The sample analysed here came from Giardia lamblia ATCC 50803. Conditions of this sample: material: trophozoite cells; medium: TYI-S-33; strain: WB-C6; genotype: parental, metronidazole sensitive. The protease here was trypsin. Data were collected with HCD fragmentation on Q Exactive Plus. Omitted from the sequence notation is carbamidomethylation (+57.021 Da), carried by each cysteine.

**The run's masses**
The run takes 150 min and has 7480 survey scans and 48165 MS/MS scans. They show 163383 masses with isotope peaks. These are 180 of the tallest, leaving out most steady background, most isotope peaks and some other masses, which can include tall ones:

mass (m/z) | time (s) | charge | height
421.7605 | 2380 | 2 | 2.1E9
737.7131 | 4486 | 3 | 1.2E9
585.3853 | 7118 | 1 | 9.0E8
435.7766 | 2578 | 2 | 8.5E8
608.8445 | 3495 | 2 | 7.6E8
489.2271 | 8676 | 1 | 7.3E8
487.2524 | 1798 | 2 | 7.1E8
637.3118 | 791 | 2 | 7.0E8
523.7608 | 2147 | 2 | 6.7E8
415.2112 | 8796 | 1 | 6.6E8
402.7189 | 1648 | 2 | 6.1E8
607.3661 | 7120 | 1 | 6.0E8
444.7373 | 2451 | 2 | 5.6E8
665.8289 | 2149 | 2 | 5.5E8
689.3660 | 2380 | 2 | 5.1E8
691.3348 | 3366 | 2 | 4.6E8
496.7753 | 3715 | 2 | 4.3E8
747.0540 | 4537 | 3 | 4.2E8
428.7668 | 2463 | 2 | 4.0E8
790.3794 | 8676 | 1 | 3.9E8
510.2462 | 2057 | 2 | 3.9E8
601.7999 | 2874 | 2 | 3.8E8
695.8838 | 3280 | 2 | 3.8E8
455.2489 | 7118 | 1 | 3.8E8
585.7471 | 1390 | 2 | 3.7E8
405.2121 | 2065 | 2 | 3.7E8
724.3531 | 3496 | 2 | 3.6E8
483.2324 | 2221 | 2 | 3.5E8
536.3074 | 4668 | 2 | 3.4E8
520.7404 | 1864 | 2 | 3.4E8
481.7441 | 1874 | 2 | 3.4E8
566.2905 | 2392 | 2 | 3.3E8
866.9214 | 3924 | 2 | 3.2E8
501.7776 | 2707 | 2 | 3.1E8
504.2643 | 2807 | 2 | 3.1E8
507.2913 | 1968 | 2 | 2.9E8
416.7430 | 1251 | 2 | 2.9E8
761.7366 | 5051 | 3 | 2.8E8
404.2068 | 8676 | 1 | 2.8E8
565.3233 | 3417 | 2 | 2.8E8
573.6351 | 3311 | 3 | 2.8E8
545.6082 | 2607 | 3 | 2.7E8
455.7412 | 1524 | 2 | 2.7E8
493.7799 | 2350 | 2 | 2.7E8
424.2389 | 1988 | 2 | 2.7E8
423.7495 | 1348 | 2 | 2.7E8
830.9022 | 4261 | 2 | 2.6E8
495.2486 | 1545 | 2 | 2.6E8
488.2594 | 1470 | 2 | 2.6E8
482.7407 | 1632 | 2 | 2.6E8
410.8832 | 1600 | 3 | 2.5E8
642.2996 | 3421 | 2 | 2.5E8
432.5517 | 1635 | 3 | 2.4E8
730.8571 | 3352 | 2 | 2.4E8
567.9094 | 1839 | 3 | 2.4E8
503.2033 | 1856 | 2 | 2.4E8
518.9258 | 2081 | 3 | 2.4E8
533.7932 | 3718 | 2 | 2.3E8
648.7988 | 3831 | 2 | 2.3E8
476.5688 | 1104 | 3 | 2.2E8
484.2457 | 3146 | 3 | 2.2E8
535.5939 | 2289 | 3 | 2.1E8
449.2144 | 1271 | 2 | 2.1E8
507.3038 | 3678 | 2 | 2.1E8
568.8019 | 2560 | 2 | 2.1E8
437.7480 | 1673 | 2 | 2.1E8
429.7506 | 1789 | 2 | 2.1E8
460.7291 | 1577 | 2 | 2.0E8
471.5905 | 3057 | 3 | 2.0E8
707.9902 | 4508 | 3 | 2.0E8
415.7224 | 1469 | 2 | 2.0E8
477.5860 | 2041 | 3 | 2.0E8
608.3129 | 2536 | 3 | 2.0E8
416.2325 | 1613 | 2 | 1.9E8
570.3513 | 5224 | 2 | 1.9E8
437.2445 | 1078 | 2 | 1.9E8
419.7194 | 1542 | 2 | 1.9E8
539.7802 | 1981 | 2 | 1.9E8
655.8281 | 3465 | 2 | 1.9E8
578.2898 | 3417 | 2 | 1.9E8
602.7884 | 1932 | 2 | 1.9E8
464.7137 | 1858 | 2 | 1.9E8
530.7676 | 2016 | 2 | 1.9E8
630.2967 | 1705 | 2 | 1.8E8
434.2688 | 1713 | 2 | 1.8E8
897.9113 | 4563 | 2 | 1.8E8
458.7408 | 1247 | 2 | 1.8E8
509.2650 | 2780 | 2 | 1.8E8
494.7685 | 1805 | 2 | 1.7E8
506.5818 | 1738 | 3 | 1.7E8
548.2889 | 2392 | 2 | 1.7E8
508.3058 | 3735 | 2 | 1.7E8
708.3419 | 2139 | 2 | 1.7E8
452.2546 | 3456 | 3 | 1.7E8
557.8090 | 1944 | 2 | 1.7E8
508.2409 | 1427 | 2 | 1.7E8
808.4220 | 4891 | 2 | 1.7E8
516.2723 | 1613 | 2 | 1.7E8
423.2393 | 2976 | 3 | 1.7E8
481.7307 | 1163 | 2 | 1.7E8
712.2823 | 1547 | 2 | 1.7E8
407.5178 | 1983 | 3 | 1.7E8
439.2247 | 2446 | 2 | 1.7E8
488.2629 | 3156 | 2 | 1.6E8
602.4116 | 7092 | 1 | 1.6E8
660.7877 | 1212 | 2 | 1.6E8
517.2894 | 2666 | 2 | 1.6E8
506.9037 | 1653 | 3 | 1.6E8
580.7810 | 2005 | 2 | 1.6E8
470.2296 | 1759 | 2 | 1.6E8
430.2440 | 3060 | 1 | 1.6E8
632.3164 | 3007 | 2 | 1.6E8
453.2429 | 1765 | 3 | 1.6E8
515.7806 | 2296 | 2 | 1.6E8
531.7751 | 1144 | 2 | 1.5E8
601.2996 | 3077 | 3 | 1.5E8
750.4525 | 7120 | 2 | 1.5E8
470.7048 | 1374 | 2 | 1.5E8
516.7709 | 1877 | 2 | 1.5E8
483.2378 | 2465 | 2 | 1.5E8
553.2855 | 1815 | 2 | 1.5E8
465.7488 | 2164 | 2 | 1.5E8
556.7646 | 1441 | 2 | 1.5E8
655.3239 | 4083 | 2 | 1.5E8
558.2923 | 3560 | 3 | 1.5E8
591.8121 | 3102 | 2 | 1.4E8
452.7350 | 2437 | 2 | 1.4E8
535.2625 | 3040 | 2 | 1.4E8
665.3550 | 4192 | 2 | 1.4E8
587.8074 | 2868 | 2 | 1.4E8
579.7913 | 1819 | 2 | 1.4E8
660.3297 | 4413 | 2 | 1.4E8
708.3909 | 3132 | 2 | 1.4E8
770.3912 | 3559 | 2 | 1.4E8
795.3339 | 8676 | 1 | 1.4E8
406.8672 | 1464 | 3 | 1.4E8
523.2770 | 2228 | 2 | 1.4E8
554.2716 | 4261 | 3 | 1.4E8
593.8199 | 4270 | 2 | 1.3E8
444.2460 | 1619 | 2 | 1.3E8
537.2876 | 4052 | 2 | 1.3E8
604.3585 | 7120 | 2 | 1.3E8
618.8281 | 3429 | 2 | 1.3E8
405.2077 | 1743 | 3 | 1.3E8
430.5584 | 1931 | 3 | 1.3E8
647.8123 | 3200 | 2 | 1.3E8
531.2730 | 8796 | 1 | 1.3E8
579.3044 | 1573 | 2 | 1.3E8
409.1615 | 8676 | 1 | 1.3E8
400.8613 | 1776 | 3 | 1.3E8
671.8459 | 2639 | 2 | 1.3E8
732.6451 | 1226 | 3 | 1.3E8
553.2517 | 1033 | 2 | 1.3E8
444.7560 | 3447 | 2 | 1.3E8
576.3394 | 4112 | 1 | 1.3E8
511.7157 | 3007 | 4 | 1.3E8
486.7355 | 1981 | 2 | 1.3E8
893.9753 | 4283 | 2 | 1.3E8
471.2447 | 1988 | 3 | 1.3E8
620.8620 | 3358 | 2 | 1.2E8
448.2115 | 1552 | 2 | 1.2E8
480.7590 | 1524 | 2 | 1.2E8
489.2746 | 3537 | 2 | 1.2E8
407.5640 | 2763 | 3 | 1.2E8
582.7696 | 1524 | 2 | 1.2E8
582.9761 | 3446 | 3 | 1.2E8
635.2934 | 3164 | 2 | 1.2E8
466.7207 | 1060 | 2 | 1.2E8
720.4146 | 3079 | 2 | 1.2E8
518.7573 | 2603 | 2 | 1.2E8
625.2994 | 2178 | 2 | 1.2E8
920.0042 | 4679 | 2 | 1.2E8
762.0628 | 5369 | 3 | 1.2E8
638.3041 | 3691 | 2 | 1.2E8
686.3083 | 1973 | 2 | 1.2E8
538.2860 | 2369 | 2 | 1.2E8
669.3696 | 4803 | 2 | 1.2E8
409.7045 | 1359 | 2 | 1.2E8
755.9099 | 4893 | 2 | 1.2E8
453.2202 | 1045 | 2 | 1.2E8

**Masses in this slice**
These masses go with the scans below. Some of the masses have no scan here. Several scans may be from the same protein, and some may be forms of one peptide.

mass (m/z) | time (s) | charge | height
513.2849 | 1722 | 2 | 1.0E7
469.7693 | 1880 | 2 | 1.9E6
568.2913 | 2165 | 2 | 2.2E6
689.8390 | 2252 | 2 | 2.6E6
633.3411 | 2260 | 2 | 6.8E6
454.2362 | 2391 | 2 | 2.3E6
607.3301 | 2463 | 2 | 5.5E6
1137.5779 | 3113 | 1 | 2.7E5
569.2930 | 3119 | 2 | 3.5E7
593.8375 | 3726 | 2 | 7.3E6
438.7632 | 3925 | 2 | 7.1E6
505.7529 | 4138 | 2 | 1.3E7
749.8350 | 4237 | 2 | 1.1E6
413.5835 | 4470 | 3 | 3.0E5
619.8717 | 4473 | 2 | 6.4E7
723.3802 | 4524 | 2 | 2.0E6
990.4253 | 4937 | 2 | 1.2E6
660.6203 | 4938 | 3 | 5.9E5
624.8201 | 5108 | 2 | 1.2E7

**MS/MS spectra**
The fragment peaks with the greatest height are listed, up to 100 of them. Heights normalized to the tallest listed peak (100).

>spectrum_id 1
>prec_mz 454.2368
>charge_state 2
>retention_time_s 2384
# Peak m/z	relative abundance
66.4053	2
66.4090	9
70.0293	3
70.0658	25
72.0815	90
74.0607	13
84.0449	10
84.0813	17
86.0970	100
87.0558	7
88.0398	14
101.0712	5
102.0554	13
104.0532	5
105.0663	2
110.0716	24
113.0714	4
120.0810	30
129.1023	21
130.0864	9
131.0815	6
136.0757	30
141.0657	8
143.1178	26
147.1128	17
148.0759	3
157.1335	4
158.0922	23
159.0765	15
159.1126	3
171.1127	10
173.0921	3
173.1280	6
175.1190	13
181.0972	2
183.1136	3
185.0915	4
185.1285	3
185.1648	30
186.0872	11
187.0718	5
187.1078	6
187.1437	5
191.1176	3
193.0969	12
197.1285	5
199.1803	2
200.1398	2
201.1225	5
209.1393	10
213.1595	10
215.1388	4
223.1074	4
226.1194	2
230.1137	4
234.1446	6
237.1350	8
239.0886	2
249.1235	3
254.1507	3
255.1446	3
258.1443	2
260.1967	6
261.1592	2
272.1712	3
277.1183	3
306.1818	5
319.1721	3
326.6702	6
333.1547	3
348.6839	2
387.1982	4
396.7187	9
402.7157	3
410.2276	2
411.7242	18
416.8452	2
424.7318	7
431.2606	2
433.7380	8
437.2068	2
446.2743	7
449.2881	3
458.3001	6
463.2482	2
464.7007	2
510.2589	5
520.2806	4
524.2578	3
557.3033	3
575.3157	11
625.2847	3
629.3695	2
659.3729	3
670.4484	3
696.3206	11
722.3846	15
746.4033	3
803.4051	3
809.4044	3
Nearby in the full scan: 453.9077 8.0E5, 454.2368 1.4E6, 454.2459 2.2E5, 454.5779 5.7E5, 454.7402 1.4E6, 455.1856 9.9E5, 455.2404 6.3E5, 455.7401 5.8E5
Proposed sequence: NAFETGLR
Reliability: 0.50
Not ruled out: another sequence or form (prob. 0.50)
Fragment annotation: y1 +R = 175.1190, y4 +TGL = 446.2743, y5 +E = 575.3157, y6 +F = 722.3846, b2 +NA = 186.0872, b3 +F = 333.1547, y5-18 = 557.3033, a1 = 87.0558, a2 = 158.0922, Imm-T = 74.0607, Imm-E-18 = 84.0449, Imm-L/I = 86.0970, Imm-E = 102.0554, Imm-F = 120.0810

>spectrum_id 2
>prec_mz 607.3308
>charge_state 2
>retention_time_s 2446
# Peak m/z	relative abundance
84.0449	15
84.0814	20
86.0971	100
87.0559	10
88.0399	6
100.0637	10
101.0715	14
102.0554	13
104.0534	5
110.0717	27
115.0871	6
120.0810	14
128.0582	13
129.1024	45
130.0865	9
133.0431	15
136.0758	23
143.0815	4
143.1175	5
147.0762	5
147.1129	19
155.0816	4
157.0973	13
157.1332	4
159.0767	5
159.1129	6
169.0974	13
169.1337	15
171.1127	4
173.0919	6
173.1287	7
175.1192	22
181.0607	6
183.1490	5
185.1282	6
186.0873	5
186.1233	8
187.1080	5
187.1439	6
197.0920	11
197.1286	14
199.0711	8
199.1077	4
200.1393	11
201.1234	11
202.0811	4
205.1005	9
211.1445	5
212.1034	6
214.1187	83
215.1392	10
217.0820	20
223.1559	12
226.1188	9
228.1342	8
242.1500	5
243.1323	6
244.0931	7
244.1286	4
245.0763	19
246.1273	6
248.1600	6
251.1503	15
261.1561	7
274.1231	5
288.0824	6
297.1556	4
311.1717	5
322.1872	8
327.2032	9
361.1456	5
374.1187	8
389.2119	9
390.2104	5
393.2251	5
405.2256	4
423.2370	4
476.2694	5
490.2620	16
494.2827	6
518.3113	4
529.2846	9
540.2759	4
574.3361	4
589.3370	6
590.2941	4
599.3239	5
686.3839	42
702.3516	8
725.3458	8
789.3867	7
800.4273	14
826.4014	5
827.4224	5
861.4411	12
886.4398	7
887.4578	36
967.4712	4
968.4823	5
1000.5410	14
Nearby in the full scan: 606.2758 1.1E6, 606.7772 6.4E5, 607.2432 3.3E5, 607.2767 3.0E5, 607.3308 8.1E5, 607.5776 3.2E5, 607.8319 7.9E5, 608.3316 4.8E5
Proposed sequence: VNISNPVTGANK
Reliability: 0.99
Fragment annotation: y1 +K = 147.1129, y2 +N = 261.1561, y4 +GA = 389.2119, y5 +T = 490.2620, y6 +V = 589.3370, y7 +P = 686.3839, y8 +N = 800.4273, y9 +S = 887.4578, y10 +I = 1000.5410, b2 +VN = 214.1187, b3 +I = 327.2032, y1-18 = 129.1024, y1-17 = 130.0865, y2-17 = 244.1286, b2-17 = 197.0920, a2 = 186.1233, int. NPV = 311.1717, int. PVTGAN = 540.2759, Imm-K-17 = 84.0814, Imm-L/I = 86.0971, Imm-N = 87.0559

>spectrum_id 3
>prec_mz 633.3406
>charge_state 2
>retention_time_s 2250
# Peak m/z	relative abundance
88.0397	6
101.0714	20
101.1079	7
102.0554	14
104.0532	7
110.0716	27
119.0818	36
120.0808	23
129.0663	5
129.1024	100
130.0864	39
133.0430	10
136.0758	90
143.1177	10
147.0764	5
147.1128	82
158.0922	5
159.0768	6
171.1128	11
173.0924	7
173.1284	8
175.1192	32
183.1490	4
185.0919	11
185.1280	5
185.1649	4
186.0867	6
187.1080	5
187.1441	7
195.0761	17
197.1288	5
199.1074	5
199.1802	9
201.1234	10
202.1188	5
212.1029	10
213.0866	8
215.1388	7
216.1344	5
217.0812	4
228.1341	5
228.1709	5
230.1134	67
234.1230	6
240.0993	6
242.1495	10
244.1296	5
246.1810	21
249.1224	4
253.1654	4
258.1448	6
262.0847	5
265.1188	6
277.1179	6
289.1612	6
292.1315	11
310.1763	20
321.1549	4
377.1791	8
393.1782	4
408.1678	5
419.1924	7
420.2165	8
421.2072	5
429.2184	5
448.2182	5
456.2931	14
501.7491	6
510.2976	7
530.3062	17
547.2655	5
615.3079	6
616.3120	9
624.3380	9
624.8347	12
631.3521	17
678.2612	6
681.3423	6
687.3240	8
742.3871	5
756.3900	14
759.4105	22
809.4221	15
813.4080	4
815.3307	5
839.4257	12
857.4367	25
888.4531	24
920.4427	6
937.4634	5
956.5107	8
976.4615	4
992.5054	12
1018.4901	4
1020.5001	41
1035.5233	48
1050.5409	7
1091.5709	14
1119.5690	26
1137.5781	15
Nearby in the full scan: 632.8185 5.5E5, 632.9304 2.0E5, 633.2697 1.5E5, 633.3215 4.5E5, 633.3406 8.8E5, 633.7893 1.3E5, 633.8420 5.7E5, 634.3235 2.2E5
Proposed sequence: KSLQQLEEYK
Reliability: 0.90
Fragment annotation: y1 +K = 147.1128, y2 +Y = 310.1763, y5 +LEE = 681.3423, y7 +QQ = 937.4634, y8 +L = 1050.5409, y9 +S = 1137.5781, b2 +KS = 216.1344, b8 = 956.5107, b9 +Y = 1119.5690, y1-18 = 129.1024, y1-17 = 130.0864, y3-18 = 421.2072, y7-17 = 920.4427, b2-17 = 199.1074, a1 = 101.1079, a9 = 1091.5709, prec-18(2+) = 624.3380, Imm-Q = 101.0714, Imm-E = 102.0554, Imm-Y = 136.0758, prec-18(2+) isotope = 624.8347
Likely interfering peptide: TQFEQTGALNR [z=2] - y1 = 175.1192, b2 = 230.1134, y2 = 289.1612, b3 = 377.1791, y5 = 530.3062, y6 = 631.3521, y7 = 759.4105, y8 = 888.4531, y9 = 1035.5233

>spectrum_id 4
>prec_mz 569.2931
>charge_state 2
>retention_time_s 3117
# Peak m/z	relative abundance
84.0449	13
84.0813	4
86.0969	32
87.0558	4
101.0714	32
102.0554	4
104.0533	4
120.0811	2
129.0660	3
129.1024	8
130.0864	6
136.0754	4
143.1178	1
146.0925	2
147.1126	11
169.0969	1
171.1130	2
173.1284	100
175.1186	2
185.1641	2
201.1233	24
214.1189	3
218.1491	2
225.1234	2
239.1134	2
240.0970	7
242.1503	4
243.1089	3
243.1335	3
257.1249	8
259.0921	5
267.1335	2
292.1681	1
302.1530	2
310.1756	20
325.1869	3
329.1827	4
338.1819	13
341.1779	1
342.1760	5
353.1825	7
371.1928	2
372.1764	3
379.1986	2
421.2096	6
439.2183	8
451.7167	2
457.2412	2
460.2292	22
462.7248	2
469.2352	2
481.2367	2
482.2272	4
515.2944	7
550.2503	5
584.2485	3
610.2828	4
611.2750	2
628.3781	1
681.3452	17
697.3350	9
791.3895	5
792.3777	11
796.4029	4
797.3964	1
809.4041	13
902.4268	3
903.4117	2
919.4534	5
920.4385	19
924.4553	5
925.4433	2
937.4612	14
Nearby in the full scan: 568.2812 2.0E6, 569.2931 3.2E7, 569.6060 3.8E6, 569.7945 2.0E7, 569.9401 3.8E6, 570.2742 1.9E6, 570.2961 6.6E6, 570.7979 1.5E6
Against scan 3, this peptide measures about 128.10 Da lighter. The peaks in common include that scan's y1, y2, y5 and y7.
Proposed sequence: SLQQLEEYK
Reliability: 0.98
Fragment annotation: y1 +K = 147.1126, y2 +Y = 310.1756, y3 +E = 439.2183, y5 +LE = 681.3452, y5(2+) = 341.1779, y6 +Q = 809.4041, y7 +Q = 937.4612, y7(2+) = 469.2352, b2 +SL = 201.1233, b3 +Q = 329.1827, b4 +Q = 457.2412, y1-18 = 129.1024, y1-17 = 130.0864, y2-18 = 292.1681, y3-18 = 421.2096, y4-18 = 550.2503, y6-18 = 791.3895, y6-17 = 792.3777, y7-18 = 919.4534, y7-17 = 920.4385, y7-18(2+) = 460.2292, a2 = 173.1284, int. LE-18 = 225.1234, int. LQ = 242.1503, int. LE = 243.1335, int. QQ = 257.1249, int. EE = 259.0921, int. QLE-18 = 353.1825, int. QLE = 371.1928, int. LEE = 372.1764, Imm-E-18 = 84.0449, Imm-K-17 = 84.0813, Imm-L/I = 86.0969, Imm-Q = 101.0714, Imm-E = 102.0554, Imm-Y = 136.0754

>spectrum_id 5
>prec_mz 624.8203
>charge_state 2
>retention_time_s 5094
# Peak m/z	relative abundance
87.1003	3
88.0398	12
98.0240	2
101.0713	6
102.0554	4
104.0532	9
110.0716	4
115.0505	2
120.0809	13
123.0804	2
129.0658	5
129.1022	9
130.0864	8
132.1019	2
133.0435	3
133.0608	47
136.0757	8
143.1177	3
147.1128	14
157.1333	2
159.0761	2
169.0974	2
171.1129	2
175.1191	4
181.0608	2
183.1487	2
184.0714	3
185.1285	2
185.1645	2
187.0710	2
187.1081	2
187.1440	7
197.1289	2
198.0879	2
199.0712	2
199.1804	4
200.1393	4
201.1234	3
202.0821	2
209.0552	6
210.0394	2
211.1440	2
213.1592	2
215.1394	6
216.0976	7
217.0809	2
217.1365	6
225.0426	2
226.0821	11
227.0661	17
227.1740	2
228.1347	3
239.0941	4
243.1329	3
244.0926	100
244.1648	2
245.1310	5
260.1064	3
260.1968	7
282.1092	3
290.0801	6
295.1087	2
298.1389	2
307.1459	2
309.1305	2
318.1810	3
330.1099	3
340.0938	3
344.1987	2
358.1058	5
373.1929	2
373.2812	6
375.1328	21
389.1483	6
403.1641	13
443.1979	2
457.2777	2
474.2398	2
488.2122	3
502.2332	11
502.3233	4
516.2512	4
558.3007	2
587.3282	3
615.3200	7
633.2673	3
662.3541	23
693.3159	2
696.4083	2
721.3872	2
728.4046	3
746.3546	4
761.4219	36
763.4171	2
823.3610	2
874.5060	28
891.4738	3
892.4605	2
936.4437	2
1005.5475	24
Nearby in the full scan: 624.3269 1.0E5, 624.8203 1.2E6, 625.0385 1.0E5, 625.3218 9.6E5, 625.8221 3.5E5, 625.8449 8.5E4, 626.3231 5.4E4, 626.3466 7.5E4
Proposed sequence: DQMLVCELIK
Reliability: 0.99
Fragment annotation: y1 +K = 147.1128, y2 +I = 260.1968, y3 +L = 373.2812, y4 +E = 502.3233, y5 +C = 662.3541, y6 +V = 761.4219, y7 +L = 874.5060, y8 +M = 1005.5475, b2 +DQ = 244.0926, b3 +M = 375.1328, b4 +L = 488.2122, y1-18 = 129.1022, y1-17 = 130.0864, y9-18(2+) = 558.3007, b2-18 = 226.0821, b2-17 = 227.0661, b3-17 = 358.1058, a1 = 88.0398, a2 = 216.0976, int. LV-28 = 185.1645, int. LI-28 = 199.1804, int. LV = 213.1592, int. EL-28 = 215.1394, int. ML-28 = 217.1365, int. LI = 227.1740, int. EL = 243.1329, int. ML = 245.1310, int. QM = 260.1064, int. CE = 290.0801, int. MLV = 344.1987, int. QML = 373.1929, int. VCE = 389.1483, int. CEL = 403.1641, int. LVCE = 502.2332, int. CELI = 516.2512, Imm-Q = 101.0713, Imm-E = 102.0554, Imm-M = 104.0532, Imm-C(cam) = 133.0435

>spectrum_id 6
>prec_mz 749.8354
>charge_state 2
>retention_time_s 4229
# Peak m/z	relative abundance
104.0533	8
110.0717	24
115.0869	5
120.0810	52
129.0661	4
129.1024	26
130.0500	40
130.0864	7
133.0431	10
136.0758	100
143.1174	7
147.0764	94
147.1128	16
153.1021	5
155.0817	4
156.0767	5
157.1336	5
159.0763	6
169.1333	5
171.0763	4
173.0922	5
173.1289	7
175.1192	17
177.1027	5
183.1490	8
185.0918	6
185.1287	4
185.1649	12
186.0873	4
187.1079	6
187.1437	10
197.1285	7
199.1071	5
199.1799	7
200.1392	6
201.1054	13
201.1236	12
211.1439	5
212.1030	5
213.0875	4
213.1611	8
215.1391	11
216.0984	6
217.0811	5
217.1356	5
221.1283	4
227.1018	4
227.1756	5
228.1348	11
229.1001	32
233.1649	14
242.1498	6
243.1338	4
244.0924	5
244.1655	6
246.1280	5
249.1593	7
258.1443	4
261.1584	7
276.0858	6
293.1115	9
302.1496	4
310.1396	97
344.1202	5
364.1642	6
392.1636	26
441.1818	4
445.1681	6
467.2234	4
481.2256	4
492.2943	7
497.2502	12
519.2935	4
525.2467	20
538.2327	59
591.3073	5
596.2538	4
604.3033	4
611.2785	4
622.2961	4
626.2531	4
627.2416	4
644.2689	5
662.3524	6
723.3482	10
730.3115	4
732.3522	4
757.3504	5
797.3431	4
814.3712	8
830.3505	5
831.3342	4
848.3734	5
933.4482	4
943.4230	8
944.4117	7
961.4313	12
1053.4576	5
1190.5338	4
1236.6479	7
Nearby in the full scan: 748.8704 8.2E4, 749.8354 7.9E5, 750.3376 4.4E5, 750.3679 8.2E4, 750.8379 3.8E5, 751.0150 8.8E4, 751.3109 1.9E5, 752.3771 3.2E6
Proposed sequence: ITGGNDAQGFPMYQ
Reliability: 0.99
Fragment annotation: y1 +Q = 147.0764, y2 +Y = 310.1396, y3 +M = 441.1818, y4 +P = 538.2327, b2 +IT = 215.1391, b8 = 757.3504, b9 +G = 814.3712, b10 +F = 961.4313, y1-18 = 129.0661, y1-17 = 130.0500, y2-17 = 293.1115, b2-18 = 197.1285, b7-18 = 611.2785, b9-17 = 797.3431, b10-18 = 943.4230, b10-17 = 944.4117, a2 = 187.1437, a3 = 244.1655, a10 = 933.4482, int. TG = 159.0763, int. QG = 186.0873, int. PM-28 = 201.1054, int. TGG = 216.0984, int. PM = 229.1001, int. GFP = 302.1496, int. GGND = 344.1202, int. PMY = 392.1636, Imm-M = 104.0533, Imm-F = 120.0810, Imm-Y = 136.0758

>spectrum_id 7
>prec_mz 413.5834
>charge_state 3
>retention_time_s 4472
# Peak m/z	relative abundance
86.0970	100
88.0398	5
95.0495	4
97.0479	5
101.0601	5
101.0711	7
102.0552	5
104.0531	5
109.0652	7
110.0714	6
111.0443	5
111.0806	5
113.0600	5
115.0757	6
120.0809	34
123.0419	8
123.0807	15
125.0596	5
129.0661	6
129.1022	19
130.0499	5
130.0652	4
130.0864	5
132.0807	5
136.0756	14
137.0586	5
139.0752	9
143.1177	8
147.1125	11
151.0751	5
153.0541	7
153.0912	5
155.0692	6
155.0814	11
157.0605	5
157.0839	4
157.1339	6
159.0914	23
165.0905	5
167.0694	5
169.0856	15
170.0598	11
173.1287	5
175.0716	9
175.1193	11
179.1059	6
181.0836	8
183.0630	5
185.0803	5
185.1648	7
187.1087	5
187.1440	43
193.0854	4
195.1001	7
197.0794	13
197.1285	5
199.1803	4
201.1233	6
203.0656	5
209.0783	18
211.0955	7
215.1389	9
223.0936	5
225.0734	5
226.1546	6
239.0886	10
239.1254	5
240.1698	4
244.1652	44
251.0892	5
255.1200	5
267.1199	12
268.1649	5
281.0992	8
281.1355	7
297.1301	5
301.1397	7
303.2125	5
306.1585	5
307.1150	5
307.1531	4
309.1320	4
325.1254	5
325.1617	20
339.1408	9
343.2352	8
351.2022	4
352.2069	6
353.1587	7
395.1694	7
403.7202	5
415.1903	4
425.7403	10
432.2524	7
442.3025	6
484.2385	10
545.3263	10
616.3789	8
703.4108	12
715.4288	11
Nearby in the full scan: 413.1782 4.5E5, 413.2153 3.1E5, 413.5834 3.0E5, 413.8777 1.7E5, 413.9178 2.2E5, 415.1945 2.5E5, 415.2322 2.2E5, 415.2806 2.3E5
Proposed sequence: TLPGLTDVVVPK
Reliability: 0.90
Fragment annotation: y1 +K = 147.1125, y2 +P = 244.1652, y3 +V = 343.2352, y4 +V = 442.3025, b2 +TL = 215.1389, y1-18 = 129.1022, y1-17 = 130.0864, y2-18 = 226.1546, b2-18 = 197.1285, b4-18 = 351.2022, a2 = 187.1440, int. LPG = 268.1649, int. PGLTD = 484.2385, Imm-L/I = 86.0970, Imm-D = 88.0398

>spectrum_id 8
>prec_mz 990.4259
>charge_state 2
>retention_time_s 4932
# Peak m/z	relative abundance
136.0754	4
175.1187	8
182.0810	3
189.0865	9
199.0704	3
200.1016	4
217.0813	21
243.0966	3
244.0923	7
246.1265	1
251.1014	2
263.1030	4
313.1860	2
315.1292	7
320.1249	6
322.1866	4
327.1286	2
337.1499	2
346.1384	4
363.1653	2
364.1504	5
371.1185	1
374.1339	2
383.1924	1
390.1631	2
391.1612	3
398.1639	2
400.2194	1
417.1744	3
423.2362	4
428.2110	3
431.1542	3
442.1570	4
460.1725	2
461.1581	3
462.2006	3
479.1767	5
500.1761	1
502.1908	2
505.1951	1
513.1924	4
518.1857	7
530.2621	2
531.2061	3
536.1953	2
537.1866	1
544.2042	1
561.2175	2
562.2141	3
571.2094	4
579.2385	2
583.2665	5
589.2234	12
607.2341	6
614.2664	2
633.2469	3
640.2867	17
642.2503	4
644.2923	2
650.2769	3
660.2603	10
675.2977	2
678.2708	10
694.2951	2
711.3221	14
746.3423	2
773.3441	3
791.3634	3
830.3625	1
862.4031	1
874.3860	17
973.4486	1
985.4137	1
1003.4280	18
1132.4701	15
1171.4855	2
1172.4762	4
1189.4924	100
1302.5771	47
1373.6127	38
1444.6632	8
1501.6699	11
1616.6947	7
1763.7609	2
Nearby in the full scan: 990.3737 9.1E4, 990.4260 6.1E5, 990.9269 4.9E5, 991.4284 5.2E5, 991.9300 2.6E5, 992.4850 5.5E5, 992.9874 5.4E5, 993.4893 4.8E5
Proposed sequence: SEFDGAALGEEYAGCTFR
Reliability: 0.99
Fragment annotation: y1 +R = 175.1187, y2 +F = 322.1866, y3 +T = 423.2362, y4 +C = 583.2665, y5 +G = 640.2867, y6 +A = 711.3221, y7 +Y = 874.3860, y8 +E = 1003.4280, y9 +E = 1132.4701, y10 +G = 1189.4924, y11 +L = 1302.5771, y12 +A = 1373.6127, y14 +GA = 1501.6699, y15 +D = 1616.6947, y16 +F = 1763.7609, b2 +SE = 217.0813, b3 +F = 364.1504, b4 +D = 479.1767, b5 +G = 536.1953, b6 +A = 607.2341, b7 +A = 678.2708, y6-17 = 694.2951, y8-18 = 985.4137, y10-18 = 1171.4855, y10-17 = 1172.4762, b2-18 = 199.0704, b3-18 = 346.1384, b5-18 = 518.1857, b6-18 = 589.2234, b7-18 = 660.2603, b8-18 = 773.3441, b9-18 = 830.3625, a2 = 189.0865, a6 = 579.2385, a7 = 650.2769, int. GAA = 200.1016, int. DGA = 244.0923, int. FD = 263.1030, int. GAAL = 313.1860, int. DGAA = 315.1292, int. FDG = 320.1249, int. FDGA = 391.1612, Imm-Y = 136.0754

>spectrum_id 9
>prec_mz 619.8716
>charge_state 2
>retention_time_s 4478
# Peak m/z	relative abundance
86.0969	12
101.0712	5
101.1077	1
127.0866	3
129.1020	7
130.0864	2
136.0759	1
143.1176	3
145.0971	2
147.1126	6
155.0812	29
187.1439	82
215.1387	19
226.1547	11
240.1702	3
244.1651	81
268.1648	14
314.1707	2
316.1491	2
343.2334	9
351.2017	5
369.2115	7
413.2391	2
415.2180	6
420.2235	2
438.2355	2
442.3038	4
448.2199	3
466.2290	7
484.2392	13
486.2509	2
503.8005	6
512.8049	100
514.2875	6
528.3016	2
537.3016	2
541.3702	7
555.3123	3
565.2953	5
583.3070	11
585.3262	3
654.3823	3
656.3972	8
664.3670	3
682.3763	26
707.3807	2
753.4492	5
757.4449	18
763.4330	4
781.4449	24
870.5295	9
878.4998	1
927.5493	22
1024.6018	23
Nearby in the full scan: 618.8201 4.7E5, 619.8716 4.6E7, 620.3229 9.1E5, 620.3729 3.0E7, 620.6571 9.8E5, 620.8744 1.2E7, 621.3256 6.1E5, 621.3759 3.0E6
The same neutral mass as scan 7, in a different charge state and at about the same time. Recurring here: scan 7's b2, y1, y2, y3 and y4.
Proposed sequence: TLPGLTDVVVPK
Reliability: 0.99
Fragment annotation: y1 +K = 147.1126, y2 +P = 244.1651, y3 +V = 343.2334, y4 +V = 442.3038, y5 +V = 541.3702, y6 +D = 656.3972, y7 +T = 757.4449, y8 +L = 870.5295, y9 +G = 927.5493, y10 +P = 1024.6018, y10(2+) = 512.8049, b2 +TL = 215.1387, b4 +PG = 369.2115, y1-18 = 129.1020, y1-17 = 130.0864, y2-18 = 226.1547, y10-18(2+) = 503.8005, b4-18 = 351.2017, b9-18 = 878.4998, a2 = 187.1439, int. PG-28 = 127.0866, int. PG = 155.0812, int. LPG = 268.1648, int. DVV = 314.1707, int. TDV = 316.1491, int. DVVV = 413.2391, int. TDVV = 415.2180, int. PGLTD = 484.2392, int. PGLTDV = 583.3070, Imm-L/I = 86.0969, Imm-K = 101.1077

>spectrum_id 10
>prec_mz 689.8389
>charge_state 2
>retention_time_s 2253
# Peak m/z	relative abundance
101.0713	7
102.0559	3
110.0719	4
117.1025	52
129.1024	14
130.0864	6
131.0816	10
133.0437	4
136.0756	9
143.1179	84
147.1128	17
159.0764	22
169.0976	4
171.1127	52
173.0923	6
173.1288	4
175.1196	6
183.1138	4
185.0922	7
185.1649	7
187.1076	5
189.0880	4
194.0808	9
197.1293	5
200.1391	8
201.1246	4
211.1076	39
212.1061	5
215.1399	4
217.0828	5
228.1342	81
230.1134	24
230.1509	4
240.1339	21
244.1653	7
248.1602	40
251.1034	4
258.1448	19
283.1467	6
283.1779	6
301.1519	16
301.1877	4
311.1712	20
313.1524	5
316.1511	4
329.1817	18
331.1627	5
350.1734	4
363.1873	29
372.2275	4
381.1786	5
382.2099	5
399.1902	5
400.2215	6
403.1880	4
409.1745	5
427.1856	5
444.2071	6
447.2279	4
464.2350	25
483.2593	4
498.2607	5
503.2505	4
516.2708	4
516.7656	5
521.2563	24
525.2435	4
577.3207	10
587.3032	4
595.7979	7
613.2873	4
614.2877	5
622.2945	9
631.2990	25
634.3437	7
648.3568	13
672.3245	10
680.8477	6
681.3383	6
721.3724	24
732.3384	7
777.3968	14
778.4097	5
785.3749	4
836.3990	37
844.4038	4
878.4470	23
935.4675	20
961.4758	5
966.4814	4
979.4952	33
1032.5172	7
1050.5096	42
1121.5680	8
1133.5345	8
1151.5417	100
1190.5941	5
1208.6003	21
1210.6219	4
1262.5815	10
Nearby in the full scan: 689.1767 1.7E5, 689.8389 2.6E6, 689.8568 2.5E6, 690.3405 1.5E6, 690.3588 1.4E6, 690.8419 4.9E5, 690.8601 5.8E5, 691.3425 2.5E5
Proposed sequence: VQTDVDSLGTSEK
Reliability: 0.99
Fragment annotation: y1 +K = 147.1128, y3 +SE = 363.1873, y4 +T = 464.2350, y5 +G = 521.2563, y6 +L = 634.3437, y7 +S = 721.3724, y8 +D = 836.3990, y9 +V = 935.4675, y11 +TD = 1151.5417, b2 +VQ = 228.1342, b3 +T = 329.1817, b4 +D = 444.2071, y1-18 = 129.1024, y1-17 = 130.0864, y2-18 = 258.1448, y5-18 = 503.2505, y11-18 = 1133.5345, y12-17 = 1262.5815, y12-18(2+) = 631.2990, b2-17 = 211.1076, b3-18 = 311.1712, b4-17 = 427.1856, a2 = 200.1391, a3 = 301.1877, int. GT-28 = 131.0816, int. LG-28 = 143.1179, int. GT = 159.0764, int. LG = 171.1127, int. SL-28 = 173.1288, int. SL-18 = 183.1138, int. TS = 189.0880, int. SL = 201.1246, int. TD = 217.0828, int. QT = 230.1134, int. TDV = 316.1511, Imm-Q = 101.0713, Imm-E = 102.0559

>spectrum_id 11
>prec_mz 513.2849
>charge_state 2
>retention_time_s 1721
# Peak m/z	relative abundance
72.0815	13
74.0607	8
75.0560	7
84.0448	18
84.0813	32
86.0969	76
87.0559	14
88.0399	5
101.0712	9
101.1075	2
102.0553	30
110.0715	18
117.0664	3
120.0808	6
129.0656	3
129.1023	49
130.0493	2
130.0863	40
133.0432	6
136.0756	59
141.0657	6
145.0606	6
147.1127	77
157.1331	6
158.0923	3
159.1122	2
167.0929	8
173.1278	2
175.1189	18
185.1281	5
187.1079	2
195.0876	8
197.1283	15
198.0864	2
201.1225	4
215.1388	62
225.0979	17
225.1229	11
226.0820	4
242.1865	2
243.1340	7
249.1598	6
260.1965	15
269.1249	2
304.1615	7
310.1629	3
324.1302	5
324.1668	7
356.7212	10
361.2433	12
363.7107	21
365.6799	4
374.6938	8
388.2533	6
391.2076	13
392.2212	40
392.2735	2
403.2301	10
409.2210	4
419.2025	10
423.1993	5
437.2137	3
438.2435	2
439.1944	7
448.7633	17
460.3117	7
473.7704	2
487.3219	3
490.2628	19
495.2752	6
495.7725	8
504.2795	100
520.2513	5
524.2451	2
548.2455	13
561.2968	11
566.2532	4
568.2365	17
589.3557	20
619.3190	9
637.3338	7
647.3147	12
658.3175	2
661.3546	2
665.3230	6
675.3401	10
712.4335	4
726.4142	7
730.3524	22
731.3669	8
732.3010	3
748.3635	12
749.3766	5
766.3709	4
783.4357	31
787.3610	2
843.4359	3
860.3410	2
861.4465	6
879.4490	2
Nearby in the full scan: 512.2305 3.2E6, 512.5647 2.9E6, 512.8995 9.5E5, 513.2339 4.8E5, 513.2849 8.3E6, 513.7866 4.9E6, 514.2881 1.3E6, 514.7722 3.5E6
Proposed sequence: ELGHEVTLK
Reliability: 0.99
Fragment annotation: y1 +K = 147.1127, y2 +L = 260.1965, y3 +T = 361.2433, y4 +V = 460.3117, y5 +E = 589.3557, y6 +H = 726.4142, y6(2+) = 363.7107, y7 +G = 783.4357, y7(2+) = 392.2212, y8(2+) +L = 448.7633, b2 +EL = 243.1340, b4 +GH = 437.2137, b5 +E = 566.2532, b6 +V = 665.3230, b7 +T = 766.3709, b8 +L = 879.4490, y1-18 = 129.1023, y1-17 = 130.0863, y2-18 = 242.1865, b2-18 = 225.1229, b4-18 = 419.2025, b5-18 = 548.2455, b6-18 = 647.3147, b7-18 = 748.3635, b8-18 = 861.4465, a1 = 102.0553, a2 = 215.1388, a4 = 409.2210, a6 = 637.3338, prec-18(2+) = 504.2795, int. GH-28 = 167.0929, int. VT-28 = 173.1278, int. GH = 195.0876, int. VT = 201.1225, int. GHE = 324.1302, int. GHEV = 423.1993, Imm-V = 72.0815, Imm-T = 74.0607, Imm-E-18 = 84.0448, Imm-K-17 = 84.0813, Imm-L/I = 86.0969, Imm-K = 101.1075, Imm-H = 110.0715

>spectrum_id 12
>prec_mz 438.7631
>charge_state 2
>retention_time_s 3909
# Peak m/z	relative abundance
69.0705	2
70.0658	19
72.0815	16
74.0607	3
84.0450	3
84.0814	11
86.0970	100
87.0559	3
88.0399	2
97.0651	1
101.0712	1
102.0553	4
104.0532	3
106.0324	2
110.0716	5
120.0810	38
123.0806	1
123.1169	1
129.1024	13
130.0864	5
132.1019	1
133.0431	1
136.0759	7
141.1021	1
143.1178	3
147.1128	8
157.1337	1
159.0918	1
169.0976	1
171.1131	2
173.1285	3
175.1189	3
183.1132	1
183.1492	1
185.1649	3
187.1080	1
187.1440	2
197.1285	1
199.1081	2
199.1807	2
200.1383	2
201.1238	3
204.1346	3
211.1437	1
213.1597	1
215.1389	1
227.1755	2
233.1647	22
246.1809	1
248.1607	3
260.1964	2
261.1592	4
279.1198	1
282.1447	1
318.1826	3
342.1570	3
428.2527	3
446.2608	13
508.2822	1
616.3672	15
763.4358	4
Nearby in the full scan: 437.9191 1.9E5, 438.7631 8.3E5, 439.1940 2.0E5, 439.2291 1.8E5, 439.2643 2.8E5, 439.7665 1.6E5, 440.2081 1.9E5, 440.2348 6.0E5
Proposed sequence: LFGLPTTK
Reliability: 0.98
Fragment annotation: y1 +K = 147.1128, y2 +T = 248.1607, y4 +PT = 446.2608, y6 +GL = 616.3672, y7 +F = 763.4358, b2 +LF = 261.1592, b3 +G = 318.1826, y1-18 = 129.1024, y1-17 = 130.0864, y4-18 = 428.2527, a2 = 233.1647, int. GL-28 = 143.1178, int. GL = 171.1131, int. LP-28 = 183.1492, int. PT = 199.1081, int. LP = 211.1437, Imm-P = 70.0658, Imm-T = 74.0607, Imm-K-17 = 84.0814, Imm-L/I = 86.0970, Imm-F = 120.0810

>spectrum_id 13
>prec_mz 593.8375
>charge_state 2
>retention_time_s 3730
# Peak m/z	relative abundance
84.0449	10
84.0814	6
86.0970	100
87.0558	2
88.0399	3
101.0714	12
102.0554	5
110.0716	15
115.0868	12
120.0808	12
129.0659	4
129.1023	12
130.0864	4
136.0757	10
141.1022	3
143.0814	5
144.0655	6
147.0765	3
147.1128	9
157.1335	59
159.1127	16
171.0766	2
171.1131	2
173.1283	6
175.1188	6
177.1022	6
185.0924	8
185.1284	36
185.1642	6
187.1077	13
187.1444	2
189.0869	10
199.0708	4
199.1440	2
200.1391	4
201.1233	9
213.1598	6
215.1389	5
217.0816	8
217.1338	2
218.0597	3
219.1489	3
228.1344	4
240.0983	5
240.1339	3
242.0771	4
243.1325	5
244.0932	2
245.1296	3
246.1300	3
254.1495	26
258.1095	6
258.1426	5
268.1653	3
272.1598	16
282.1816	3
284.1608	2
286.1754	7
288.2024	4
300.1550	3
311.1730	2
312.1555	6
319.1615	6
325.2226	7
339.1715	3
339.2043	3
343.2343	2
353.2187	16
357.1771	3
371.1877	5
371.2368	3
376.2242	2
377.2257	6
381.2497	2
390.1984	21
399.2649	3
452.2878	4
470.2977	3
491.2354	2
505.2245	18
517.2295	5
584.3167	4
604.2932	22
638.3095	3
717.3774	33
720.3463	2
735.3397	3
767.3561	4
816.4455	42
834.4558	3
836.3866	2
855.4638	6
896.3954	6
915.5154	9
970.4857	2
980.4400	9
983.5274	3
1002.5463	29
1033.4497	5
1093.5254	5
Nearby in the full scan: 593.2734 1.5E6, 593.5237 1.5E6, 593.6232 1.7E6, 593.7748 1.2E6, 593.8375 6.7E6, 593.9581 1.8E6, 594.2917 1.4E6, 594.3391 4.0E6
Proposed sequence: ALSVVLVDAGDK
Reliability: 0.99
Fragment annotation: y1 +K = 147.1128, y3 +GD = 319.1615, y4 +A = 390.1984, y5 +D = 505.2245, y6 +V = 604.2932, y7 +L = 717.3774, y8 +V = 816.4455, y9 +V = 915.5154, y10 +S = 1002.5463, b2 +AL = 185.1284, b3 +S = 272.1598, b5 +VV = 470.2977, y1-18 = 129.1023, y1-17 = 130.0864, b3-18 = 254.1495, b4-18 = 353.2187, b5-18 = 452.2878, a2 = 157.1335, int. AG-28 = 101.0714, int. AG = 129.0659, int. SV-28 = 159.1127, int. LS-28 = 173.1283, int. VL-28 = 185.1642, int. SV = 187.1077, int. VV = 199.1440, int. LS = 201.1233, int. VL = 213.1598, int. DAG = 244.0932, int. SVV-18 = 268.1653, int. SVV = 286.1754, Imm-K-17 = 84.0814, Imm-L/I = 86.0970, Imm-D = 88.0399

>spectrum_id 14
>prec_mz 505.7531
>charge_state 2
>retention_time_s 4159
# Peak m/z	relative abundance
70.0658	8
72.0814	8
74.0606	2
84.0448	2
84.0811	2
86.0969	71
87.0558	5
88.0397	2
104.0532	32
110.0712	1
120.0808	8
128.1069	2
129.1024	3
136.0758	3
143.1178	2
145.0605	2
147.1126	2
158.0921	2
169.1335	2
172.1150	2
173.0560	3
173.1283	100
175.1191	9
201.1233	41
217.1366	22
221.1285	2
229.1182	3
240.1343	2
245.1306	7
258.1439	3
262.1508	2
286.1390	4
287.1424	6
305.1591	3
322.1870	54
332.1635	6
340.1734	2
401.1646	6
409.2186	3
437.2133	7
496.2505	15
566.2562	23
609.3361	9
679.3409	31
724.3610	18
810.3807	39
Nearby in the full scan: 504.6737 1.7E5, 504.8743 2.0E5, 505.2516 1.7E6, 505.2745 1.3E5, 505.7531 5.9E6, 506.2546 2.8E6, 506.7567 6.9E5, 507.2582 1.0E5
Proposed sequence: SLMIEDFR
Reliability: 0.99
Fragment annotation: y1 +R = 175.1191, y2 +F = 322.1870, y3 +D = 437.2133, y4 +E = 566.2562, y5 +I = 679.3409, y5(2+) = 340.1734, y6 +M = 810.3807, b2 +SL = 201.1233, b3 +M = 332.1635, y1-17 = 158.0921, y2-17 = 305.1591, a2 = 173.1283, int. LM-28 = 217.1366, int. LM = 245.1306, Imm-E-18 = 84.0448, Imm-L/I = 86.0969, Imm-D = 88.0397, Imm-M = 104.0532, Imm-F = 120.0808

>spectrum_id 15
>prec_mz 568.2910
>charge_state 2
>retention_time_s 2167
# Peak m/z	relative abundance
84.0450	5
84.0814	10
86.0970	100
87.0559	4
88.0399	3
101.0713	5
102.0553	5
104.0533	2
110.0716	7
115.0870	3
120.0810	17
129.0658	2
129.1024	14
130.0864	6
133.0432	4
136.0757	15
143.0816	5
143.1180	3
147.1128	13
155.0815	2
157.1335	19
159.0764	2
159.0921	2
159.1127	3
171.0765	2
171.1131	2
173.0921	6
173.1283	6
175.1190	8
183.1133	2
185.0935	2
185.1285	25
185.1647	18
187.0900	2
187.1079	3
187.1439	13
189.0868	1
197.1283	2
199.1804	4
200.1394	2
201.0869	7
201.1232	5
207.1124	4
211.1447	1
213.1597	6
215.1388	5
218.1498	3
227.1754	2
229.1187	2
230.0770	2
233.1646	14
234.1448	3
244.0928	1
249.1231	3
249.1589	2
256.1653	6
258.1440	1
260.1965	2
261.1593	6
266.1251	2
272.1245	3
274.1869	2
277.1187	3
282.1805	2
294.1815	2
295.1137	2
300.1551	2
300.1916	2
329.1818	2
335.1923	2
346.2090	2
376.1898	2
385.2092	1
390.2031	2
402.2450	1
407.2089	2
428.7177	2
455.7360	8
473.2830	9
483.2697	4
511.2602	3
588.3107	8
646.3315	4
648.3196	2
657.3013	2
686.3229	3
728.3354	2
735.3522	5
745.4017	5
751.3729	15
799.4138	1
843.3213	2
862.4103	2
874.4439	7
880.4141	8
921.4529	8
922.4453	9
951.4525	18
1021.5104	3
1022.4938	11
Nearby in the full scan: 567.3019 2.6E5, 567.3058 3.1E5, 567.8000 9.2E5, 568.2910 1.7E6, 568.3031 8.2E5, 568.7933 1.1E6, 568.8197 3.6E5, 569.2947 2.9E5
Proposed sequence: IAAEYDAQVR
Reliability: 0.99
Fragment annotation: y1 +R = 175.1190, y2 +V = 274.1869, y3 +Q = 402.2450, y4 +A = 473.2830, y5 +D = 588.3107, y6 +Y = 751.3729, y6(2+) = 376.1898, y7 +E = 880.4141, y8 +A = 951.4525, y9 +A = 1022.4938, b2 +IA = 185.1285, b3 +A = 256.1653, b4 +E = 385.2092, a2 = 157.1335, int. AA-28 = 115.0870, int. AA = 143.0816, int. AE-28 = 173.0921, int. AE = 201.0869, int. AAE = 272.1245, Imm-E-18 = 84.0450, Imm-L/I = 86.0970, Imm-D = 88.0399, Imm-Q = 101.0713, Imm-E = 102.0553, Imm-Y = 136.0757
Likely interfering peptide: IFEVYHQAK [z=2] - y1 = 147.1128, y2 = 218.1498, b2 = 261.1593, y3 = 346.2090, b3 = 390.2031, y4 = 483.2697, y5 = 646.3315, y6 = 745.4017, y7 = 874.4439, y8 = 1021.5104

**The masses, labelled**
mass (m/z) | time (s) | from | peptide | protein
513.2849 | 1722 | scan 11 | ELGHEVTLK | 40S ribosomal protein S6 (A8B6L8)
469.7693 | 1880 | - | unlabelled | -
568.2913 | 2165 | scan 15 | IAAEYDAQVR | Uncharacterized protein (A8BPX1)
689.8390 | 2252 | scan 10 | VQTDVDSLGTSEK | Uncharacterized protein (A8BPX1)
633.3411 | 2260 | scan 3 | KSLQQLEEYK | 40S ribosomal protein S6 (A8B6L8)
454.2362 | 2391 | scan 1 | NAFETGLR (uncertain) | Uncharacterized protein (A8BPX1), if the peptide is right
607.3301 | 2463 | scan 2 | VNISNPVTGANK | 40S ribosomal protein S6 (A8B6L8)
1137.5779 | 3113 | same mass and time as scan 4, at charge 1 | SLQQLEEYK | 40S ribosomal protein S6 (A8B6L8)
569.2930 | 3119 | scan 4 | SLQQLEEYK | 40S ribosomal protein S6 (A8B6L8)
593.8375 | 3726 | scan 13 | ALSVVLVDAGDK | 40S ribosomal protein S6 (A8B6L8)
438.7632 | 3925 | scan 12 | LFGLPTTK | 40S ribosomal protein S6 (A8B6L8)
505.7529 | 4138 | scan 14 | SLMIEDFR | 40S ribosomal protein S6 (A8B6L8)
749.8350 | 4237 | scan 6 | ITGGNDAQGFPMYQ | 40S ribosomal protein S6 (A8B6L8)
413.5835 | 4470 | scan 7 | TLPGLTDVVVPK | 40S ribosomal protein S6 (A8B6L8)
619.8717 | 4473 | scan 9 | TLPGLTDVVVPK | 40S ribosomal protein S6 (A8B6L8)
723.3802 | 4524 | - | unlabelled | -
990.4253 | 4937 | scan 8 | SEFDGAALGEEYAGCTFR | 40S ribosomal protein S6 (A8B6L8)
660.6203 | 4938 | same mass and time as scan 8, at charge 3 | SEFDGAALGEEYAGCTFR | 40S ribosomal protein S6 (A8B6L8)
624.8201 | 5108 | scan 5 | DQMLVCELIK | 40S ribosomal protein S6 (A8B6L8)

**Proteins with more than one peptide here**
- Scans 2, 3, 4, 5, 6, 7, 8, 9, 11, 12, 13 and 14: 11 peptides of 40S ribosomal protein S6 (GL50803_0014620, A8B6L8). These scans cover residues 9-28, 40-71, 114-137, 150-157, 162-180 and 216-225 of its 248 residues.
- Scans 10 and 15: 2 peptides of Uncharacterized protein (GL50803_0015603, A8BPX1). These scans cover residues 57-66 and 143-155 of its 261 residues. Scan 1 may belong here too.